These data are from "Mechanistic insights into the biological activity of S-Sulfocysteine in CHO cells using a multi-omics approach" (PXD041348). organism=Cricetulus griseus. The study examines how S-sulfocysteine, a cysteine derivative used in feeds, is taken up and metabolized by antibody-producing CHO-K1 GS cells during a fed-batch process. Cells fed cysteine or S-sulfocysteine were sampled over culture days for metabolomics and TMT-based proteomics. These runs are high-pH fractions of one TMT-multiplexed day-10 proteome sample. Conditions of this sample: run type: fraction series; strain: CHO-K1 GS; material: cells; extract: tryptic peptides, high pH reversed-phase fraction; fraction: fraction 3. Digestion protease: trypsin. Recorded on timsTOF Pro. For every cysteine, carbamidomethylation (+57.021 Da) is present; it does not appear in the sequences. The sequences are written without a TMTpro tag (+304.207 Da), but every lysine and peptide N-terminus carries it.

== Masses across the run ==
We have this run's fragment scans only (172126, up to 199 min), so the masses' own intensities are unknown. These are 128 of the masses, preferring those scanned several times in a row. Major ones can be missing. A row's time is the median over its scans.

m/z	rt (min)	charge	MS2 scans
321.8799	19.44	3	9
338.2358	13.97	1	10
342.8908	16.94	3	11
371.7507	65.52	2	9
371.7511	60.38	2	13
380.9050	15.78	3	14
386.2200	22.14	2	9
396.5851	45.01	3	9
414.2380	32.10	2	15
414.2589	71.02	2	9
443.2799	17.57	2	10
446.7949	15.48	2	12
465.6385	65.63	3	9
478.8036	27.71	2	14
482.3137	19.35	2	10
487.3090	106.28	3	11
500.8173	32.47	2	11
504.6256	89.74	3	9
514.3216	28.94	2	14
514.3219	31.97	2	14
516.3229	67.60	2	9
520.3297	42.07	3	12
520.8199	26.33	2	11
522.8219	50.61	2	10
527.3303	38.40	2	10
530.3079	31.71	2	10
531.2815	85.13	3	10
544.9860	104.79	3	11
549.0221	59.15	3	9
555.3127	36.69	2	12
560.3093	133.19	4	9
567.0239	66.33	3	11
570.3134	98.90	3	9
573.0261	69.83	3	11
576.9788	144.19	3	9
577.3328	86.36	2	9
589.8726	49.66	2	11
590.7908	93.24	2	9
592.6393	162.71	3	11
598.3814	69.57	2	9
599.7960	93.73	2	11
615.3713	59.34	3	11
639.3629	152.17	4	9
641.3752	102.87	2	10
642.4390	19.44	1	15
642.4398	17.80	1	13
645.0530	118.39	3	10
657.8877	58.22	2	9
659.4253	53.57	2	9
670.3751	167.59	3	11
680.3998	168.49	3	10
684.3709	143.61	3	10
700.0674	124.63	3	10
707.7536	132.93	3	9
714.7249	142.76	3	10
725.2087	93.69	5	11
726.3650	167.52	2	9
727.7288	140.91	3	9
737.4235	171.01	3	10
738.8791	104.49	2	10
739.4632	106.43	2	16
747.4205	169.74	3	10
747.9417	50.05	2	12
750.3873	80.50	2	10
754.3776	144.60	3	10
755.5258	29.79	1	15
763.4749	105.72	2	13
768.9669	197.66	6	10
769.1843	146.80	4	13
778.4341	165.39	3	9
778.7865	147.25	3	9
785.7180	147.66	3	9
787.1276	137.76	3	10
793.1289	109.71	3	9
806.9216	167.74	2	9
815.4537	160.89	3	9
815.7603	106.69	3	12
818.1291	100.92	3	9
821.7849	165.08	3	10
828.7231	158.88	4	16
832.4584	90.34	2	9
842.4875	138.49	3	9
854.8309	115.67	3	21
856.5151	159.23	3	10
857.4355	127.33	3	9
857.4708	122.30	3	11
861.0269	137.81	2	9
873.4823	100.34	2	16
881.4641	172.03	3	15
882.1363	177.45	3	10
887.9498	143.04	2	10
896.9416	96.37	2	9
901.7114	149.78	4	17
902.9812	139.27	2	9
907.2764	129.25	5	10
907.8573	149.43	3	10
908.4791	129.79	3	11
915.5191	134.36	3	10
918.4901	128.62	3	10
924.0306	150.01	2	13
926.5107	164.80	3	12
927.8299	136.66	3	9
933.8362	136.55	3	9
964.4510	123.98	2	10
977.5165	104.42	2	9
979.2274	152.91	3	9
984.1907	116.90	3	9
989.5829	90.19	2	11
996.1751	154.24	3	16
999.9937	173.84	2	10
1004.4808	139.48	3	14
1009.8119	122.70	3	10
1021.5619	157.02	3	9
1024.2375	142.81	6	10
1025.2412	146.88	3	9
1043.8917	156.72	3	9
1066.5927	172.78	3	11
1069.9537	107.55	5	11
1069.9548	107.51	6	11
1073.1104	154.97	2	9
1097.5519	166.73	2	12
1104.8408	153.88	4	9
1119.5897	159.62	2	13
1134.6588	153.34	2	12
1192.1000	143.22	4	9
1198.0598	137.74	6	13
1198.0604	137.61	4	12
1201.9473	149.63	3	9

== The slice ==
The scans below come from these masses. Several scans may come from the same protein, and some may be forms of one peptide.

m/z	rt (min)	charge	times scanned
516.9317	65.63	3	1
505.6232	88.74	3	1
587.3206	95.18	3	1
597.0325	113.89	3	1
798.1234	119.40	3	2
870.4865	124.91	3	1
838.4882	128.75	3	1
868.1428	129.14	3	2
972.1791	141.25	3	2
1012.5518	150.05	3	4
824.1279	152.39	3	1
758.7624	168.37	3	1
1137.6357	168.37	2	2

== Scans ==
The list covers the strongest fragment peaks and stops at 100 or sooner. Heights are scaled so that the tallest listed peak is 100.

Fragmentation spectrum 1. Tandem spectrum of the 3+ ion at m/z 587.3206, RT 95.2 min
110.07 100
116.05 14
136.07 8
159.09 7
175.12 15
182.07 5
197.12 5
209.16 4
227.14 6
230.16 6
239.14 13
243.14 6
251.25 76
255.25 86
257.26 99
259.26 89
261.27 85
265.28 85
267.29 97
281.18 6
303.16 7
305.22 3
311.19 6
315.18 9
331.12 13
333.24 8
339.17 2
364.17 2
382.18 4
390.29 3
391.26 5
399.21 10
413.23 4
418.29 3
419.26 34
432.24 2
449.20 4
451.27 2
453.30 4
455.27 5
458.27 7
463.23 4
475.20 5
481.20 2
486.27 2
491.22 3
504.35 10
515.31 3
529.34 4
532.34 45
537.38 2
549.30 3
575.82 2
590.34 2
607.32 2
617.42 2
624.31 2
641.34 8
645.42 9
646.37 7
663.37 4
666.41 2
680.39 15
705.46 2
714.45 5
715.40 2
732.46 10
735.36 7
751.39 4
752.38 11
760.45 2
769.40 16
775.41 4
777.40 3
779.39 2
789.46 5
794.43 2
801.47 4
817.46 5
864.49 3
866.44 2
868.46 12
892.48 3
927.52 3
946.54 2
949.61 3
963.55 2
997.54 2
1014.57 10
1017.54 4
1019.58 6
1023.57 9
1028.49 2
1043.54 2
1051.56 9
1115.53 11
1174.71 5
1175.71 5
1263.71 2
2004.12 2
Peaks accounted for: 110.07 [immonium H], 175.12 [y1], 382.18 [y3-NH3], 391.26 [a1], 399.21 [y3], 419.26 [b1], 504.35 [a2], 515.31 [b2-NH3], 532.34 [b2], 617.42 [a3], 624.31 [y5-NH3], 641.34 [y5], 645.42 [b3], 714.45 [b4-H2O], 732.46 [b4], 751.39 [y6-H2O], 752.38 [y6-NH3], 769.40 [y6], 864.49 [a5], 868.46 [y7], 892.48 [b5], 1028.49 [y8], 1115.53 [y9]
Best match: NLLSCVQEIHSR
Match confidence: high
Protein: Midasin (Mdn1, A0A9J7FJL6)
Further peaks fit a co-eluting peptide: LFDHPHVLNPPESTPVSR (4+), giving 458.27 [y4], 680.39 [b3], 817.46 [b4], 1051.56 [b6], 1263.71 [b8]

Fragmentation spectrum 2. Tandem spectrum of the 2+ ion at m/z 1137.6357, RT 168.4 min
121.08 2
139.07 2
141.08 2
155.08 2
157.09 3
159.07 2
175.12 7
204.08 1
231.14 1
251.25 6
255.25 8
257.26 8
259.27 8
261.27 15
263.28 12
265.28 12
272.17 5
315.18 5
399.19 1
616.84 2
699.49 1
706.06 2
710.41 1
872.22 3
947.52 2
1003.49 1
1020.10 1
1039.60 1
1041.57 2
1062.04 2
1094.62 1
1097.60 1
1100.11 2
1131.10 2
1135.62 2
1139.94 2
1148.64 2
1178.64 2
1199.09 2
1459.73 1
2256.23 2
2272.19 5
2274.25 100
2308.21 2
Peaks accounted for: 175.12 [y1], 272.17 [y2], 710.41 [y6], 2274.25 [precursor]
Best match: ILQTNITDDFVIPLDPR
Match confidence: low
Not ruled out: ELNQPVQGPLTHRDIPR (very low)
Protein: Midasin (Mdn1, A0A9J7FJL6), if the peptide is right

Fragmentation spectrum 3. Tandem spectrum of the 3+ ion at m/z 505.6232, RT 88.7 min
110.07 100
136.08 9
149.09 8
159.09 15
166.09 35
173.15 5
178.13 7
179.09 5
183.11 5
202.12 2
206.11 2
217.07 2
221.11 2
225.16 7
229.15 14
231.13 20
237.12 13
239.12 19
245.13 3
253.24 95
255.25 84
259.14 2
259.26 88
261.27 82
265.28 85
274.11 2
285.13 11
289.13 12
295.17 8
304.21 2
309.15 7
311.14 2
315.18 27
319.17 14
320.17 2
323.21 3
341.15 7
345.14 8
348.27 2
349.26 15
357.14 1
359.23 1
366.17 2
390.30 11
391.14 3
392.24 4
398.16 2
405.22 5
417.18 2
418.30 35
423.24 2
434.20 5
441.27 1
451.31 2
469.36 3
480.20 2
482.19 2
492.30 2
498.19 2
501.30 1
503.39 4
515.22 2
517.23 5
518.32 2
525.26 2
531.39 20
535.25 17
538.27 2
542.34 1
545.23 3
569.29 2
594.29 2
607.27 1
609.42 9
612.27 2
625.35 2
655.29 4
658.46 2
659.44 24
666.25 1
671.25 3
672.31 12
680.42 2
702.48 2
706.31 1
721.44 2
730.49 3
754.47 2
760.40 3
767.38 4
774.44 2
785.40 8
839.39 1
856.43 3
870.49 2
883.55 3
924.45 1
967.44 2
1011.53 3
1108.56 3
Peaks accounted for: 110.07 [immonium H], 319.17 [y3], 390.30 [a1], 417.18 [y4-NH3], 418.30 [b1], 423.24 [internal ALHT], 434.20 [y4], 503.39 [a2], 517.23 [y5-H2O], 531.39 [b2], 535.25 [y5], 655.29 [y6-NH3], 659.44 [b3], 672.31 [y6], 730.49 [b4], 767.38 [y7-H2O], 785.40 [y7], 839.39 [y8-NH3], 856.43 [y8], 967.44 [y9-NH3]
Best match: LLQALHTDGSR
Match confidence: high
Protein: Midasin (Mdn1, A0A9J7FJL6)

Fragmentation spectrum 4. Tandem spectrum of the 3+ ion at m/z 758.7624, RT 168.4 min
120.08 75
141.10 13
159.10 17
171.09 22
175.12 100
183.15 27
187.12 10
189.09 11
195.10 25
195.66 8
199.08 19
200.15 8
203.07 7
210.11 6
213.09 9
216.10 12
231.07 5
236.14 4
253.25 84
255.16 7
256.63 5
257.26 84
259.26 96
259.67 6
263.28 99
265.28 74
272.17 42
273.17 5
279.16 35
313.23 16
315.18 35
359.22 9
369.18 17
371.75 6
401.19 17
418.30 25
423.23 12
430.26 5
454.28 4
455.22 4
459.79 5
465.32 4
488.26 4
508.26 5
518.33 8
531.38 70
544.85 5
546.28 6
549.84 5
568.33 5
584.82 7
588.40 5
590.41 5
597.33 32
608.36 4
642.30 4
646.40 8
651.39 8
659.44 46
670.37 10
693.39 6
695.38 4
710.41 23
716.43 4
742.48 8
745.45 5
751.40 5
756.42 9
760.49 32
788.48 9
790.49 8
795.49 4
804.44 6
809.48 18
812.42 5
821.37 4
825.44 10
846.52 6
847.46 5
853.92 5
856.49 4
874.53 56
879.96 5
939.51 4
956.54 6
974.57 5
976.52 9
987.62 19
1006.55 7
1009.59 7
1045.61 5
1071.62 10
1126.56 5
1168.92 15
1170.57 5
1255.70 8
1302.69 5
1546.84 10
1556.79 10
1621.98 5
Peaks accounted for: 120.08 [immonium F], 175.12 [y1], 272.17 [y2], 369.18 [y3-H2O], 418.30 [b1], 531.38 [b2], 597.33 [y5], 659.44 [b3], 693.39 [y6-NH3], 710.41 [y6], 742.48 [b4-H2O], 760.49 [b4], 809.48 [y7], 874.53 [b5], 939.51 [y8-NH3], 956.54 [y8], 987.62 [b6], 1071.62 [b7-NH3], 1546.84 [b11-H2O]
Best match: ILQTNITDDFVIPLDPR
Match confidence: high
Protein: Midasin (Mdn1, A0A9J7FJL6)

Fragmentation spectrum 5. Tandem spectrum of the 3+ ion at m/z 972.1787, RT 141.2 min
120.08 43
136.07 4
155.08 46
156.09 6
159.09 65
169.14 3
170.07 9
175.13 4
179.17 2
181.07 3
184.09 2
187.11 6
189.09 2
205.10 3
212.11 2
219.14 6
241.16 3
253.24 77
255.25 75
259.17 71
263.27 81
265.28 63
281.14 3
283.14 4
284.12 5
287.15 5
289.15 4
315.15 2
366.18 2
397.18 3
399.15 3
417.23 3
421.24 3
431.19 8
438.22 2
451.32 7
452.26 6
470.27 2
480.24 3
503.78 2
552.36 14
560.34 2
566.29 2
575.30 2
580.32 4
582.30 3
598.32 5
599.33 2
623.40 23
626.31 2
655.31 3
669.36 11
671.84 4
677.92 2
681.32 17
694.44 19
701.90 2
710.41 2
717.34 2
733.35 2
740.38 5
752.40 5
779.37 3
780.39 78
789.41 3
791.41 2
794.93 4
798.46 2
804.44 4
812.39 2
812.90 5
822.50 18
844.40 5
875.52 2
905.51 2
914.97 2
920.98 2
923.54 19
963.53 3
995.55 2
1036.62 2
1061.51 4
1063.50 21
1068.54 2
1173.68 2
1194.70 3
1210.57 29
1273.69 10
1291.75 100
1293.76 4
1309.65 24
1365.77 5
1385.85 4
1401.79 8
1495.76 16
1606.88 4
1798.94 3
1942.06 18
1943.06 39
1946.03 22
Peaks accounted for: 120.08 [immonium F], 159.09 [immonium W], 283.14 [internal QPG], 284.12 [internal PGE], 431.19 [internal PGEF], 451.32 [y1], 552.36 [y2], 560.34 [y8-H2O++], 566.29 [b2], 598.32 [internal PGTLTQ], 623.40 [y3], 681.32 [b3], 694.44 [y4], 710.41 [y11++], 752.40 [a4], 780.39 [b4], 794.93 [y12-NH3++], 822.50 [y5], 923.54 [y6], 1036.62 [y7], 1063.50 [b7], 1194.70 [y9], 1210.57 [b8], 1291.75 [y10], 1309.65 [b9], 1401.79 [y11-H2O]
Best match: CTDVPGEFVWQPGTLTQAATK
Match confidence: high
Protein: Midasin (Mdn1, A0A9J7FJL6)

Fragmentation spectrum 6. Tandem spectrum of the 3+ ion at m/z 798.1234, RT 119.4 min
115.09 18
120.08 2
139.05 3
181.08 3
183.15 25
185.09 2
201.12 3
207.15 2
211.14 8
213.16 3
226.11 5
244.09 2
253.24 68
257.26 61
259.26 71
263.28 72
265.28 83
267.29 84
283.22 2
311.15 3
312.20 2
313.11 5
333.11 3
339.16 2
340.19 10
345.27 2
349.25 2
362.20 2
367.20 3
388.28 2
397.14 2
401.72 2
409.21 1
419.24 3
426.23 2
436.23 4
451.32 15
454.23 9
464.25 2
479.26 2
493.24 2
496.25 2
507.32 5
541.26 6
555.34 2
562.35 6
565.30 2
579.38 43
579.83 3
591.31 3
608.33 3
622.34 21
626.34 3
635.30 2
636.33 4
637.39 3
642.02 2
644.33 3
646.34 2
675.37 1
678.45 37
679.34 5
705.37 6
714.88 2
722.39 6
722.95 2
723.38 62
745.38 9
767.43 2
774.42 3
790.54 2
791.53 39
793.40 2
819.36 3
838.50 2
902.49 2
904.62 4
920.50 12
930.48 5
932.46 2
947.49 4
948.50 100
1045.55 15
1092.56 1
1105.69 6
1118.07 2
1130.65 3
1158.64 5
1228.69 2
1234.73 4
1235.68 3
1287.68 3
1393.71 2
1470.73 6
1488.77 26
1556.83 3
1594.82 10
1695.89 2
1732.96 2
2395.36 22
Peaks accounted for: 340.19 [internal PLE], 451.32 [y1], 454.23 [internal PLEN], 541.26 [internal PLENS], 562.35 [y2-NH3], 579.38 [y2], 622.34 [b3], 678.45 [y3], 679.34 [internal PQPLEN], 705.37 [b4-H2O], 722.95 [y10++], 723.38 [b4], 791.53 [y4], 904.62 [y5], 920.50 [a6], 930.48 [b6-H2O], 948.50 [b6], 1045.55 [b7], 1105.69 [y7], 1158.64 [b8], 1234.73 [y8], 1287.68 [b9], 1470.73 [b11-H2O], 1488.77 [b11]
Best match: TTDTPQPLENSLLVQK
Match confidence: high
Protein: RAB11-binding protein RELCH (Relch, A0A061I3J8)

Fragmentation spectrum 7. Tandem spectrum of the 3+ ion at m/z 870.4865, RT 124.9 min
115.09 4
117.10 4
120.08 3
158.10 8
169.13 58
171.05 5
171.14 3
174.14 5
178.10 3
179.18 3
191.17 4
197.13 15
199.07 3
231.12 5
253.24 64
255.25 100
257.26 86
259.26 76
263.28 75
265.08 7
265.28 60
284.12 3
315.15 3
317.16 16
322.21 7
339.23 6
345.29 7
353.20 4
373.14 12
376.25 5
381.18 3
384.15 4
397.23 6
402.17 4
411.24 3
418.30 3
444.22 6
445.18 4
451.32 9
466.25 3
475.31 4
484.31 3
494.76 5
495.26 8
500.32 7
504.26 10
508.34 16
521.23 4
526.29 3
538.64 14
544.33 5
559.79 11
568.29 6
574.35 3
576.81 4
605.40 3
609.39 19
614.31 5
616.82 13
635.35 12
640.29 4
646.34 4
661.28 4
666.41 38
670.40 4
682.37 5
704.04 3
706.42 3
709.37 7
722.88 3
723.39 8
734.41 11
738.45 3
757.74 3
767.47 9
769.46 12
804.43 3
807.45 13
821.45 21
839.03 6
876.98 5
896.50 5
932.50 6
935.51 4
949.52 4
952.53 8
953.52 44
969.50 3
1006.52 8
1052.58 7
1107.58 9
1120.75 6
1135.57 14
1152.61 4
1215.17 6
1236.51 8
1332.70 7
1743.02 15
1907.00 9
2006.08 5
Peaks accounted for: 376.25 [b1], 451.32 [y1], 475.31 [b2], 508.34 [y2], 609.39 [y3], 635.35 [b3], 666.41 [y4], 706.42 [a4], 734.41 [b4], 767.47 [y5], 821.45 [b5], 896.50 [y6], 935.51 [y7-H2O], 949.52 [b6], 953.52 [y7], 1006.52 [b7], 1052.58 [y8], 1107.58 [a8], 1135.57 [b8]
Best match: AVCVSQGEPVLLVGETGTGK
Match confidence: high
Protein: Midasin (Mdn1, A0A9J7FJL6)

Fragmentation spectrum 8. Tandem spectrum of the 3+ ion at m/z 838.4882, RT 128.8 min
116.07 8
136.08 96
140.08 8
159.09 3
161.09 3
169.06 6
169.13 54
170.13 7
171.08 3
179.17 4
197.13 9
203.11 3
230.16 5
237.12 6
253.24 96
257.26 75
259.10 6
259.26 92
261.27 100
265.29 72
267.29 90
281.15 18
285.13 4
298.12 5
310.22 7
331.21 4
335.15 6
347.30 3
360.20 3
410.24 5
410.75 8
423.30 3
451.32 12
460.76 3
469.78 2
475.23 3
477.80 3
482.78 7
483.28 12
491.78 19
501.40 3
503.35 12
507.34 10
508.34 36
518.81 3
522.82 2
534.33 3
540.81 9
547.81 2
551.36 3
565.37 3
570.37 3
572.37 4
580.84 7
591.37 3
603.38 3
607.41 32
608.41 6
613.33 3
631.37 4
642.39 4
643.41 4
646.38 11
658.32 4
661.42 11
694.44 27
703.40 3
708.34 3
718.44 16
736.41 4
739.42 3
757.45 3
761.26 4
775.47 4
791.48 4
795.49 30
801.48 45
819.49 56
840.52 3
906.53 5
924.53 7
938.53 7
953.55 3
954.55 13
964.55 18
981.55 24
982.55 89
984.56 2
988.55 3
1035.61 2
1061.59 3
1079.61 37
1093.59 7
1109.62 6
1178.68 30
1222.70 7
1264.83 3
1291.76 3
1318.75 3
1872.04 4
Peaks accounted for: 136.08 [immonium Y], 169.13 [internal PV-CO], 197.13 [internal PV], 423.30 [internal PVLI], 451.32 [y1], 503.35 [b2], 508.34 [y2], 551.36 [internal PVLIQ], 572.37 [b3-H2O], 607.41 [y3], 643.41 [b4-H2O], 661.42 [b4], 694.44 [y4], 718.44 [b5], 757.45 [y12-H2O++], 795.49 [y5], 801.48 [b6-H2O], 819.49 [b6], 906.53 [y6-H2O], 924.53 [y6], 953.55 [y16-H2O++], 954.55 [a7], 964.55 [b7-H2O], 981.55 [y7], 982.55 [b7], 1061.59 [b8-H2O], 1079.61 [b8], 1109.62 [y8], 1178.68 [b9], 1222.70 [y9], 1291.76 [b10], 1318.75 [y10-NH3]
Best match: VVSAGTYPVLIQGETSVGK
Match confidence: high
Protein: Midasin (Mdn1, A0A9J7FJL6)

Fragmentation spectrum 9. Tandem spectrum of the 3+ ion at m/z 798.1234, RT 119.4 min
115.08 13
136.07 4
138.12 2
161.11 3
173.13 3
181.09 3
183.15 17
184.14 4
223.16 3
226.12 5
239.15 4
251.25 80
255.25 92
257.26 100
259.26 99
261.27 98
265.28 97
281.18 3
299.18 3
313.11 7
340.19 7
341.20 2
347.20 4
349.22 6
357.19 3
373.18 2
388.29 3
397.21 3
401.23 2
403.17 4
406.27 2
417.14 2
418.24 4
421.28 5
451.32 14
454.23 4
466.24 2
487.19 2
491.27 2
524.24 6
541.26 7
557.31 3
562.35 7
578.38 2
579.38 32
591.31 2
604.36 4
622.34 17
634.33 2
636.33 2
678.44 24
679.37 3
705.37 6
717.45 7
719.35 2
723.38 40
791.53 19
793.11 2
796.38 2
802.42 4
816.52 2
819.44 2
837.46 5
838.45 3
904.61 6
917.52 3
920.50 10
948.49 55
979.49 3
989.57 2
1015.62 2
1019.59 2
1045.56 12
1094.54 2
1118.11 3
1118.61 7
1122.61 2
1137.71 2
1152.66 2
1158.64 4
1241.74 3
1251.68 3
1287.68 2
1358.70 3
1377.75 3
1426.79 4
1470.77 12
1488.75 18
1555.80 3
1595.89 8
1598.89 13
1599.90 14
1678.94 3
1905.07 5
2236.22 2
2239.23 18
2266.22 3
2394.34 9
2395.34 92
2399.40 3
The same precursor as scan 6 and at about the same time. Shared peaks include that scan's b8, b9, b11, y1, y2, y3, y4 and y5.
Peaks accounted for: 340.19 [internal PLE], 406.27 [b1], 451.32 [y1], 454.23 [internal PLEN], 541.26 [internal PLENS], 562.35 [y2-NH3], 579.38 [y2], 622.34 [b3], 678.44 [y3], 705.37 [b4-H2O], 723.38 [b4], 791.53 [y4], 802.42 [b5-H2O], 904.61 [y5], 920.50 [a6], 948.49 [b6], 1045.56 [b7], 1158.64 [b8], 1287.68 [b9], 1488.75 [b11]
Best match: TTDTPQPLENSLLVQK
Match confidence: high
Protein: RAB11-binding protein RELCH (Relch, A0A061I3J8)

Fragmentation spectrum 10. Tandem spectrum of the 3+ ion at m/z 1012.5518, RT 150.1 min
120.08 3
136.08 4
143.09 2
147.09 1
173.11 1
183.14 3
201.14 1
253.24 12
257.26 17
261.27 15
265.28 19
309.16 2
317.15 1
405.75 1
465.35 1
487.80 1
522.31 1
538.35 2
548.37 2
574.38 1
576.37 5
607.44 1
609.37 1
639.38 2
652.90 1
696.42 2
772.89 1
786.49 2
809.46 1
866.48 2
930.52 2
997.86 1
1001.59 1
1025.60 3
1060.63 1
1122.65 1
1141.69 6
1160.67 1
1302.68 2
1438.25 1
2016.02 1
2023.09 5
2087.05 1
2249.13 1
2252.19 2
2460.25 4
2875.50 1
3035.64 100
Peaks accounted for: 136.08 [immonium Y], 548.37 [a3], 576.37 [b3], 772.89 [y9++], 786.49 [b5], 1160.67 [b9-H2O], 2016.02 [y14], 2087.05 [y15], 2460.25 [y18]
Best match: ATVPIYATGVLTCYIQEEDRK
Match confidence: fairly high
Protein: RAB11-binding protein RELCH (Relch, A0A061I3J8)

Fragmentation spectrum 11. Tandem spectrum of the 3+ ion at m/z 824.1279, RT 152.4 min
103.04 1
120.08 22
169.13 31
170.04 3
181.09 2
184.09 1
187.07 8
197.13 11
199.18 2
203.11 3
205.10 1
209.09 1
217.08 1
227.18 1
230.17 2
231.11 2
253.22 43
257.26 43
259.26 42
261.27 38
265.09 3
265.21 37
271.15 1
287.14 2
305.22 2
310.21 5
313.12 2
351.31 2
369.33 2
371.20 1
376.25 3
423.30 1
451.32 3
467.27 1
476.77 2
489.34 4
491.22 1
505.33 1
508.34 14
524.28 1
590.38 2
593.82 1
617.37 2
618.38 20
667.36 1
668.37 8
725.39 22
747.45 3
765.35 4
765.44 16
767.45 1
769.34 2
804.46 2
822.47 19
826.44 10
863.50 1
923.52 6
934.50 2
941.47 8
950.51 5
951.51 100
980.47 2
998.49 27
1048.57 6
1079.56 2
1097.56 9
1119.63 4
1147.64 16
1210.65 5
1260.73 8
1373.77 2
Peaks accounted for: 120.08 [immonium F], 169.13 [internal PV-CO], 197.13 [internal PV], 199.18 [internal LL-CO], 205.10 [internal FG], 217.08 [internal DT], 227.18 [internal LL], 305.22 [cleaved tag], 310.21 [internal PVL], 376.25 [b1], 451.32 [y1], 489.34 [b2], 508.34 [y2], 590.38 [a3], 618.38 [b3], 668.37 [y3], 725.39 [y4], 747.45 [b4-H2O], 765.44 [b4], 804.46 [b5-H2O], 822.47 [b5], 826.44 [y5], 923.52 [a6], 941.47 [y6], 951.51 [b6], 980.47 [y7-H2O], 998.49 [y7], 1048.57 [b7], 1079.56 [y8-H2O], 1097.56 [y8], 1119.63 [a8], 1147.64 [b8], 1210.65 [y9], 1260.73 [b9]
Best match: ALEFGEPVLLVGDTGCGK
Match confidence: fairly high
Protein: Midasin (Mdn1, A0A9J7FJL6)

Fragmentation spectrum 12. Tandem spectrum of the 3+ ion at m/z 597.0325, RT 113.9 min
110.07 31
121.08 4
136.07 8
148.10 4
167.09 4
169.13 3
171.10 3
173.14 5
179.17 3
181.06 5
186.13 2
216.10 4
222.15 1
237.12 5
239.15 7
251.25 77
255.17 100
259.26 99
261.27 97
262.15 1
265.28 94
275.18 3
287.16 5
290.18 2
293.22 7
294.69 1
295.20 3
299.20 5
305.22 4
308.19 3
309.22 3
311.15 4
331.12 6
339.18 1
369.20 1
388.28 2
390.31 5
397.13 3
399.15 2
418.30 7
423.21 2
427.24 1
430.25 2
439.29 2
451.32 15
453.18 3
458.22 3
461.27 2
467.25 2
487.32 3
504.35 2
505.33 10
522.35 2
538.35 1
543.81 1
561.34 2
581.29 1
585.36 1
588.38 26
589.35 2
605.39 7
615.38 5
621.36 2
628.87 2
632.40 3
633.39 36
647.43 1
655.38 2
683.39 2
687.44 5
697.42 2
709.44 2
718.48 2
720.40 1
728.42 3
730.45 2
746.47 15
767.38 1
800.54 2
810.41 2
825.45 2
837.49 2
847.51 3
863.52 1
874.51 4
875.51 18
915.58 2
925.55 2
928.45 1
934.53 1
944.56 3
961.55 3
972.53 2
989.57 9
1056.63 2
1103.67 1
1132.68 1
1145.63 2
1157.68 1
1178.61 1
Peaks accounted for: 110.07 [immonium H], 294.69 [y2++], 390.31 [a1], 418.30 [b1], 451.32 [y1], 458.22 [internal SQLE], 487.32 [b2-H2O], 505.33 [b2], 588.38 [y2], 605.39 [a3], 615.38 [b3-H2O], 633.39 [b3], 687.44 [y3], 718.48 [a4], 746.47 [b4], 800.54 [y4], 875.51 [b5], 972.53 [b6-NH3], 989.57 [b6]
Best match: ISQLENIVHK
Match confidence: high
Protein: Midasin (Mdn1, A0A9J7FJL6)

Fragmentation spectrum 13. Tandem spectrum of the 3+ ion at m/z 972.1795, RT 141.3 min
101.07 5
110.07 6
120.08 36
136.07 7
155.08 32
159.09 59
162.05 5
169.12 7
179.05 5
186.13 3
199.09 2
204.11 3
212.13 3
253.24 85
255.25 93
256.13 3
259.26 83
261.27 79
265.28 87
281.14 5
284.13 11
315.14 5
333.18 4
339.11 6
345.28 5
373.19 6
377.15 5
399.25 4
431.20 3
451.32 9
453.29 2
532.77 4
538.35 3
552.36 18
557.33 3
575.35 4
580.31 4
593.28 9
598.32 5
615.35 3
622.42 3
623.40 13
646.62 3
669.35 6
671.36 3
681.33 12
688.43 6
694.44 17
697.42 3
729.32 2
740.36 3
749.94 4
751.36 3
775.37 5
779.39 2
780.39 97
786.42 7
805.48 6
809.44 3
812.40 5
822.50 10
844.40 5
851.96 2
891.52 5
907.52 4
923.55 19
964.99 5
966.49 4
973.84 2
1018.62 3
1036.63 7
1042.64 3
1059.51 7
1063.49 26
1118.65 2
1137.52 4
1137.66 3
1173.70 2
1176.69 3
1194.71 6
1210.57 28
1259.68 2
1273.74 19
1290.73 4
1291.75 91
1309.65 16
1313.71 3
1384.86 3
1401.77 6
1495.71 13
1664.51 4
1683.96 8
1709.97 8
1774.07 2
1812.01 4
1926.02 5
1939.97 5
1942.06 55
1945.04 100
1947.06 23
Same precursor as scan 5 and at about the same time. Recurring here: scan 5's y2, y3, y4, y5, y6, y7, y9 and y10.
Peaks accounted for: 120.08 [immonium F], 159.09 [immonium W], 451.32 [y1], 552.36 [y2], 598.32 [internal PGTLTQ], 623.40 [y3], 681.33 [b3], 694.44 [y4], 780.39 [b4], 805.48 [y5-NH3], 822.50 [y5], 923.55 [y6], 966.49 [precursor-NH3+++], 1018.62 [y7-H2O], 1036.63 [y7], 1063.49 [b7], 1137.66 [y8], 1176.69 [y9-H2O], 1194.71 [y9], 1210.57 [b8], 1273.74 [y10-H2O], 1291.75 [y10], 1309.65 [b9], 1495.71 [b10]
Best match: CTDVPGEFVWQPGTLTQAATK
Match confidence: high
Protein: Midasin (Mdn1, A0A9J7FJL6)

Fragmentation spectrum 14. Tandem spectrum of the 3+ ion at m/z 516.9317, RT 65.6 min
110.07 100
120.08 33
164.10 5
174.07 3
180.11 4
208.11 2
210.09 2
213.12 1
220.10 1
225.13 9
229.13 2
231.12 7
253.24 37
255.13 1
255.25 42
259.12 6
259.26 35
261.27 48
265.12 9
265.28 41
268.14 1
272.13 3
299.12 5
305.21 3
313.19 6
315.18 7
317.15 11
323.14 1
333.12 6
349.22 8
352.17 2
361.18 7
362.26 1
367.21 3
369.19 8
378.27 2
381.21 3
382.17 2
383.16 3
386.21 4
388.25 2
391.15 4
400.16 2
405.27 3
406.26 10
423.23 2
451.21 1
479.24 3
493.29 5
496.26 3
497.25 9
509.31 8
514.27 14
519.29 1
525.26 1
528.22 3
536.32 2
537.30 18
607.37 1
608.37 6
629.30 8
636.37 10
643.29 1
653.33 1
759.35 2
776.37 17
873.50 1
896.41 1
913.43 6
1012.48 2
Peaks accounted for: 110.07 [immonium H], 120.08 [immonium F], 305.21 [cleaved tag], 369.19 [y3-NH3], 378.27 [a1], 386.21 [y3], 400.16 [internal HFD], 406.26 [b1], 496.26 [y4-H2O], 497.25 [y4-NH3], 509.31 [a2], 514.27 [y4], 519.29 [b2-H2O], 528.22 [internal HFDQ], 537.30 [b2], 608.37 [a3], 629.30 [y5], 636.37 [b3], 759.35 [y6-NH3], 776.37 [y6], 896.41 [y7-NH3], 913.43 [y7]
Best match: TMVHFDQPNR
Match confidence: high
Protein: RAB11-binding protein RELCH (Relch, A0A061I3J8)

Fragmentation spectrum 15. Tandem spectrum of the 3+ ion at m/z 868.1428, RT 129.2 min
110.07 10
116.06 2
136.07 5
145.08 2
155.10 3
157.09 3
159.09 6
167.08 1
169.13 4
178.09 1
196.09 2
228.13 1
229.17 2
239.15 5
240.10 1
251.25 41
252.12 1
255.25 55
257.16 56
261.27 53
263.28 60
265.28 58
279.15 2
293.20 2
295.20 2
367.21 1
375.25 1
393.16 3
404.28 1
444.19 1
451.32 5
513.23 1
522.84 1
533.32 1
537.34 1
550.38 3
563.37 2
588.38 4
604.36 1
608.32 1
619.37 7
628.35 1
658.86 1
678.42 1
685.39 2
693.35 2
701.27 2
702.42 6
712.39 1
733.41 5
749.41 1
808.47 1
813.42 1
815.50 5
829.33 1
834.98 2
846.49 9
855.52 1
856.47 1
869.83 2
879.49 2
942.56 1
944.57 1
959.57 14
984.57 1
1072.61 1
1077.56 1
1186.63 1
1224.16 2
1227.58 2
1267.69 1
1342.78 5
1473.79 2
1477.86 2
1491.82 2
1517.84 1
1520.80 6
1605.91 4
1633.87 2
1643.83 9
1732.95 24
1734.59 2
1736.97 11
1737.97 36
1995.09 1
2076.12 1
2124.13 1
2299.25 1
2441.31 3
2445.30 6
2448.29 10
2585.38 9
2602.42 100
Peaks accounted for: 110.07 [immonium H], 159.09 [immonium W], 404.28 [b1], 451.32 [y1], 533.32 [b2], 588.38 [y2], 604.36 [b3], 685.39 [y3-NH3], 702.42 [y3], 733.41 [b4], 813.42 [y10-H2O++], 815.50 [y4], 846.49 [b5], 959.57 [b6], 1072.61 [y6], 1643.83 [y10]
Best match: VEAELLPQCWEQINHK
Match confidence: fairly high
Protein: RAB11-binding protein RELCH (Relch, A0A061I3J8)

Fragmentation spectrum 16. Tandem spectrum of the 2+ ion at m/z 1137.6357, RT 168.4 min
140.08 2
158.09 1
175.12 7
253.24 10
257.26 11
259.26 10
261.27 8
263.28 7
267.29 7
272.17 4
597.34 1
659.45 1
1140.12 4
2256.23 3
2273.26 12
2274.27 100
Same neutral mass as scan 4, at another charge and at about the same time. Recurring here: that scan's b3, y1, y2 and y5.
Peaks accounted for: 158.09 [y1-NH3], 175.12 [y1], 272.17 [y2], 597.34 [y5], 659.45 [b3], 2274.27 [precursor]
Best match: ILQTNITDDFVIPLDPR
Match confidence: fairly high
Protein: Midasin (Mdn1, A0A9J7FJL6)

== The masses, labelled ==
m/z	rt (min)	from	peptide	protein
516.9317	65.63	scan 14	TMVHFDQPNR	Relch
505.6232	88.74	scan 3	LLQALHTDGSR	Mdn1
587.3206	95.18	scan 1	NLLSCVQEIHSR	Mdn1
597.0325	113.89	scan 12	ISQLENIVHK	Mdn1
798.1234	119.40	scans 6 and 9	TTDTPQPLENSLLVQK	Relch
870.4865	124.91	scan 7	AVCVSQGEPVLLVGETGTGK	Mdn1
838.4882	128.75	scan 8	VVSAGTYPVLIQGETSVGK	Mdn1
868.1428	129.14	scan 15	VEAELLPQCWEQINHK	Relch
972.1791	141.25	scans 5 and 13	CTDVPGEFVWQPGTLTQAATK	Mdn1
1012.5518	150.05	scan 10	ATVPIYATGVLTCYIQEEDRK	Relch
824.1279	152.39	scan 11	ALEFGEPVLLVGDTGCGK	Mdn1
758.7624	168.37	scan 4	ILQTNITDDFVIPLDPR	Mdn1
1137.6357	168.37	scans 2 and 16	ILQTNITDDFVIPLDPR	Mdn1

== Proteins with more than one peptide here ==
- Scans 1, 3, 4, 5, 7, 8, 11, 12, 13 and 16: 8 peptides of Midasin (Mdn1, A0A9J7FJL6). These scans cover residues 374-394, 661-680, 1069-1087, 1376-1393, 2578-2594, 3293-3302, 3343-3353 and 4248-4259 of its 5586 residues. Scan 2 may belong here too.
- Scans 6, 9, 10, 14 and 15: 4 peptides of RAB11-binding protein RELCH (Relch, A0A061I3J8). These scans cover residues 346-361, 468-477, 591-606 and 899-919 of its 1210 residues.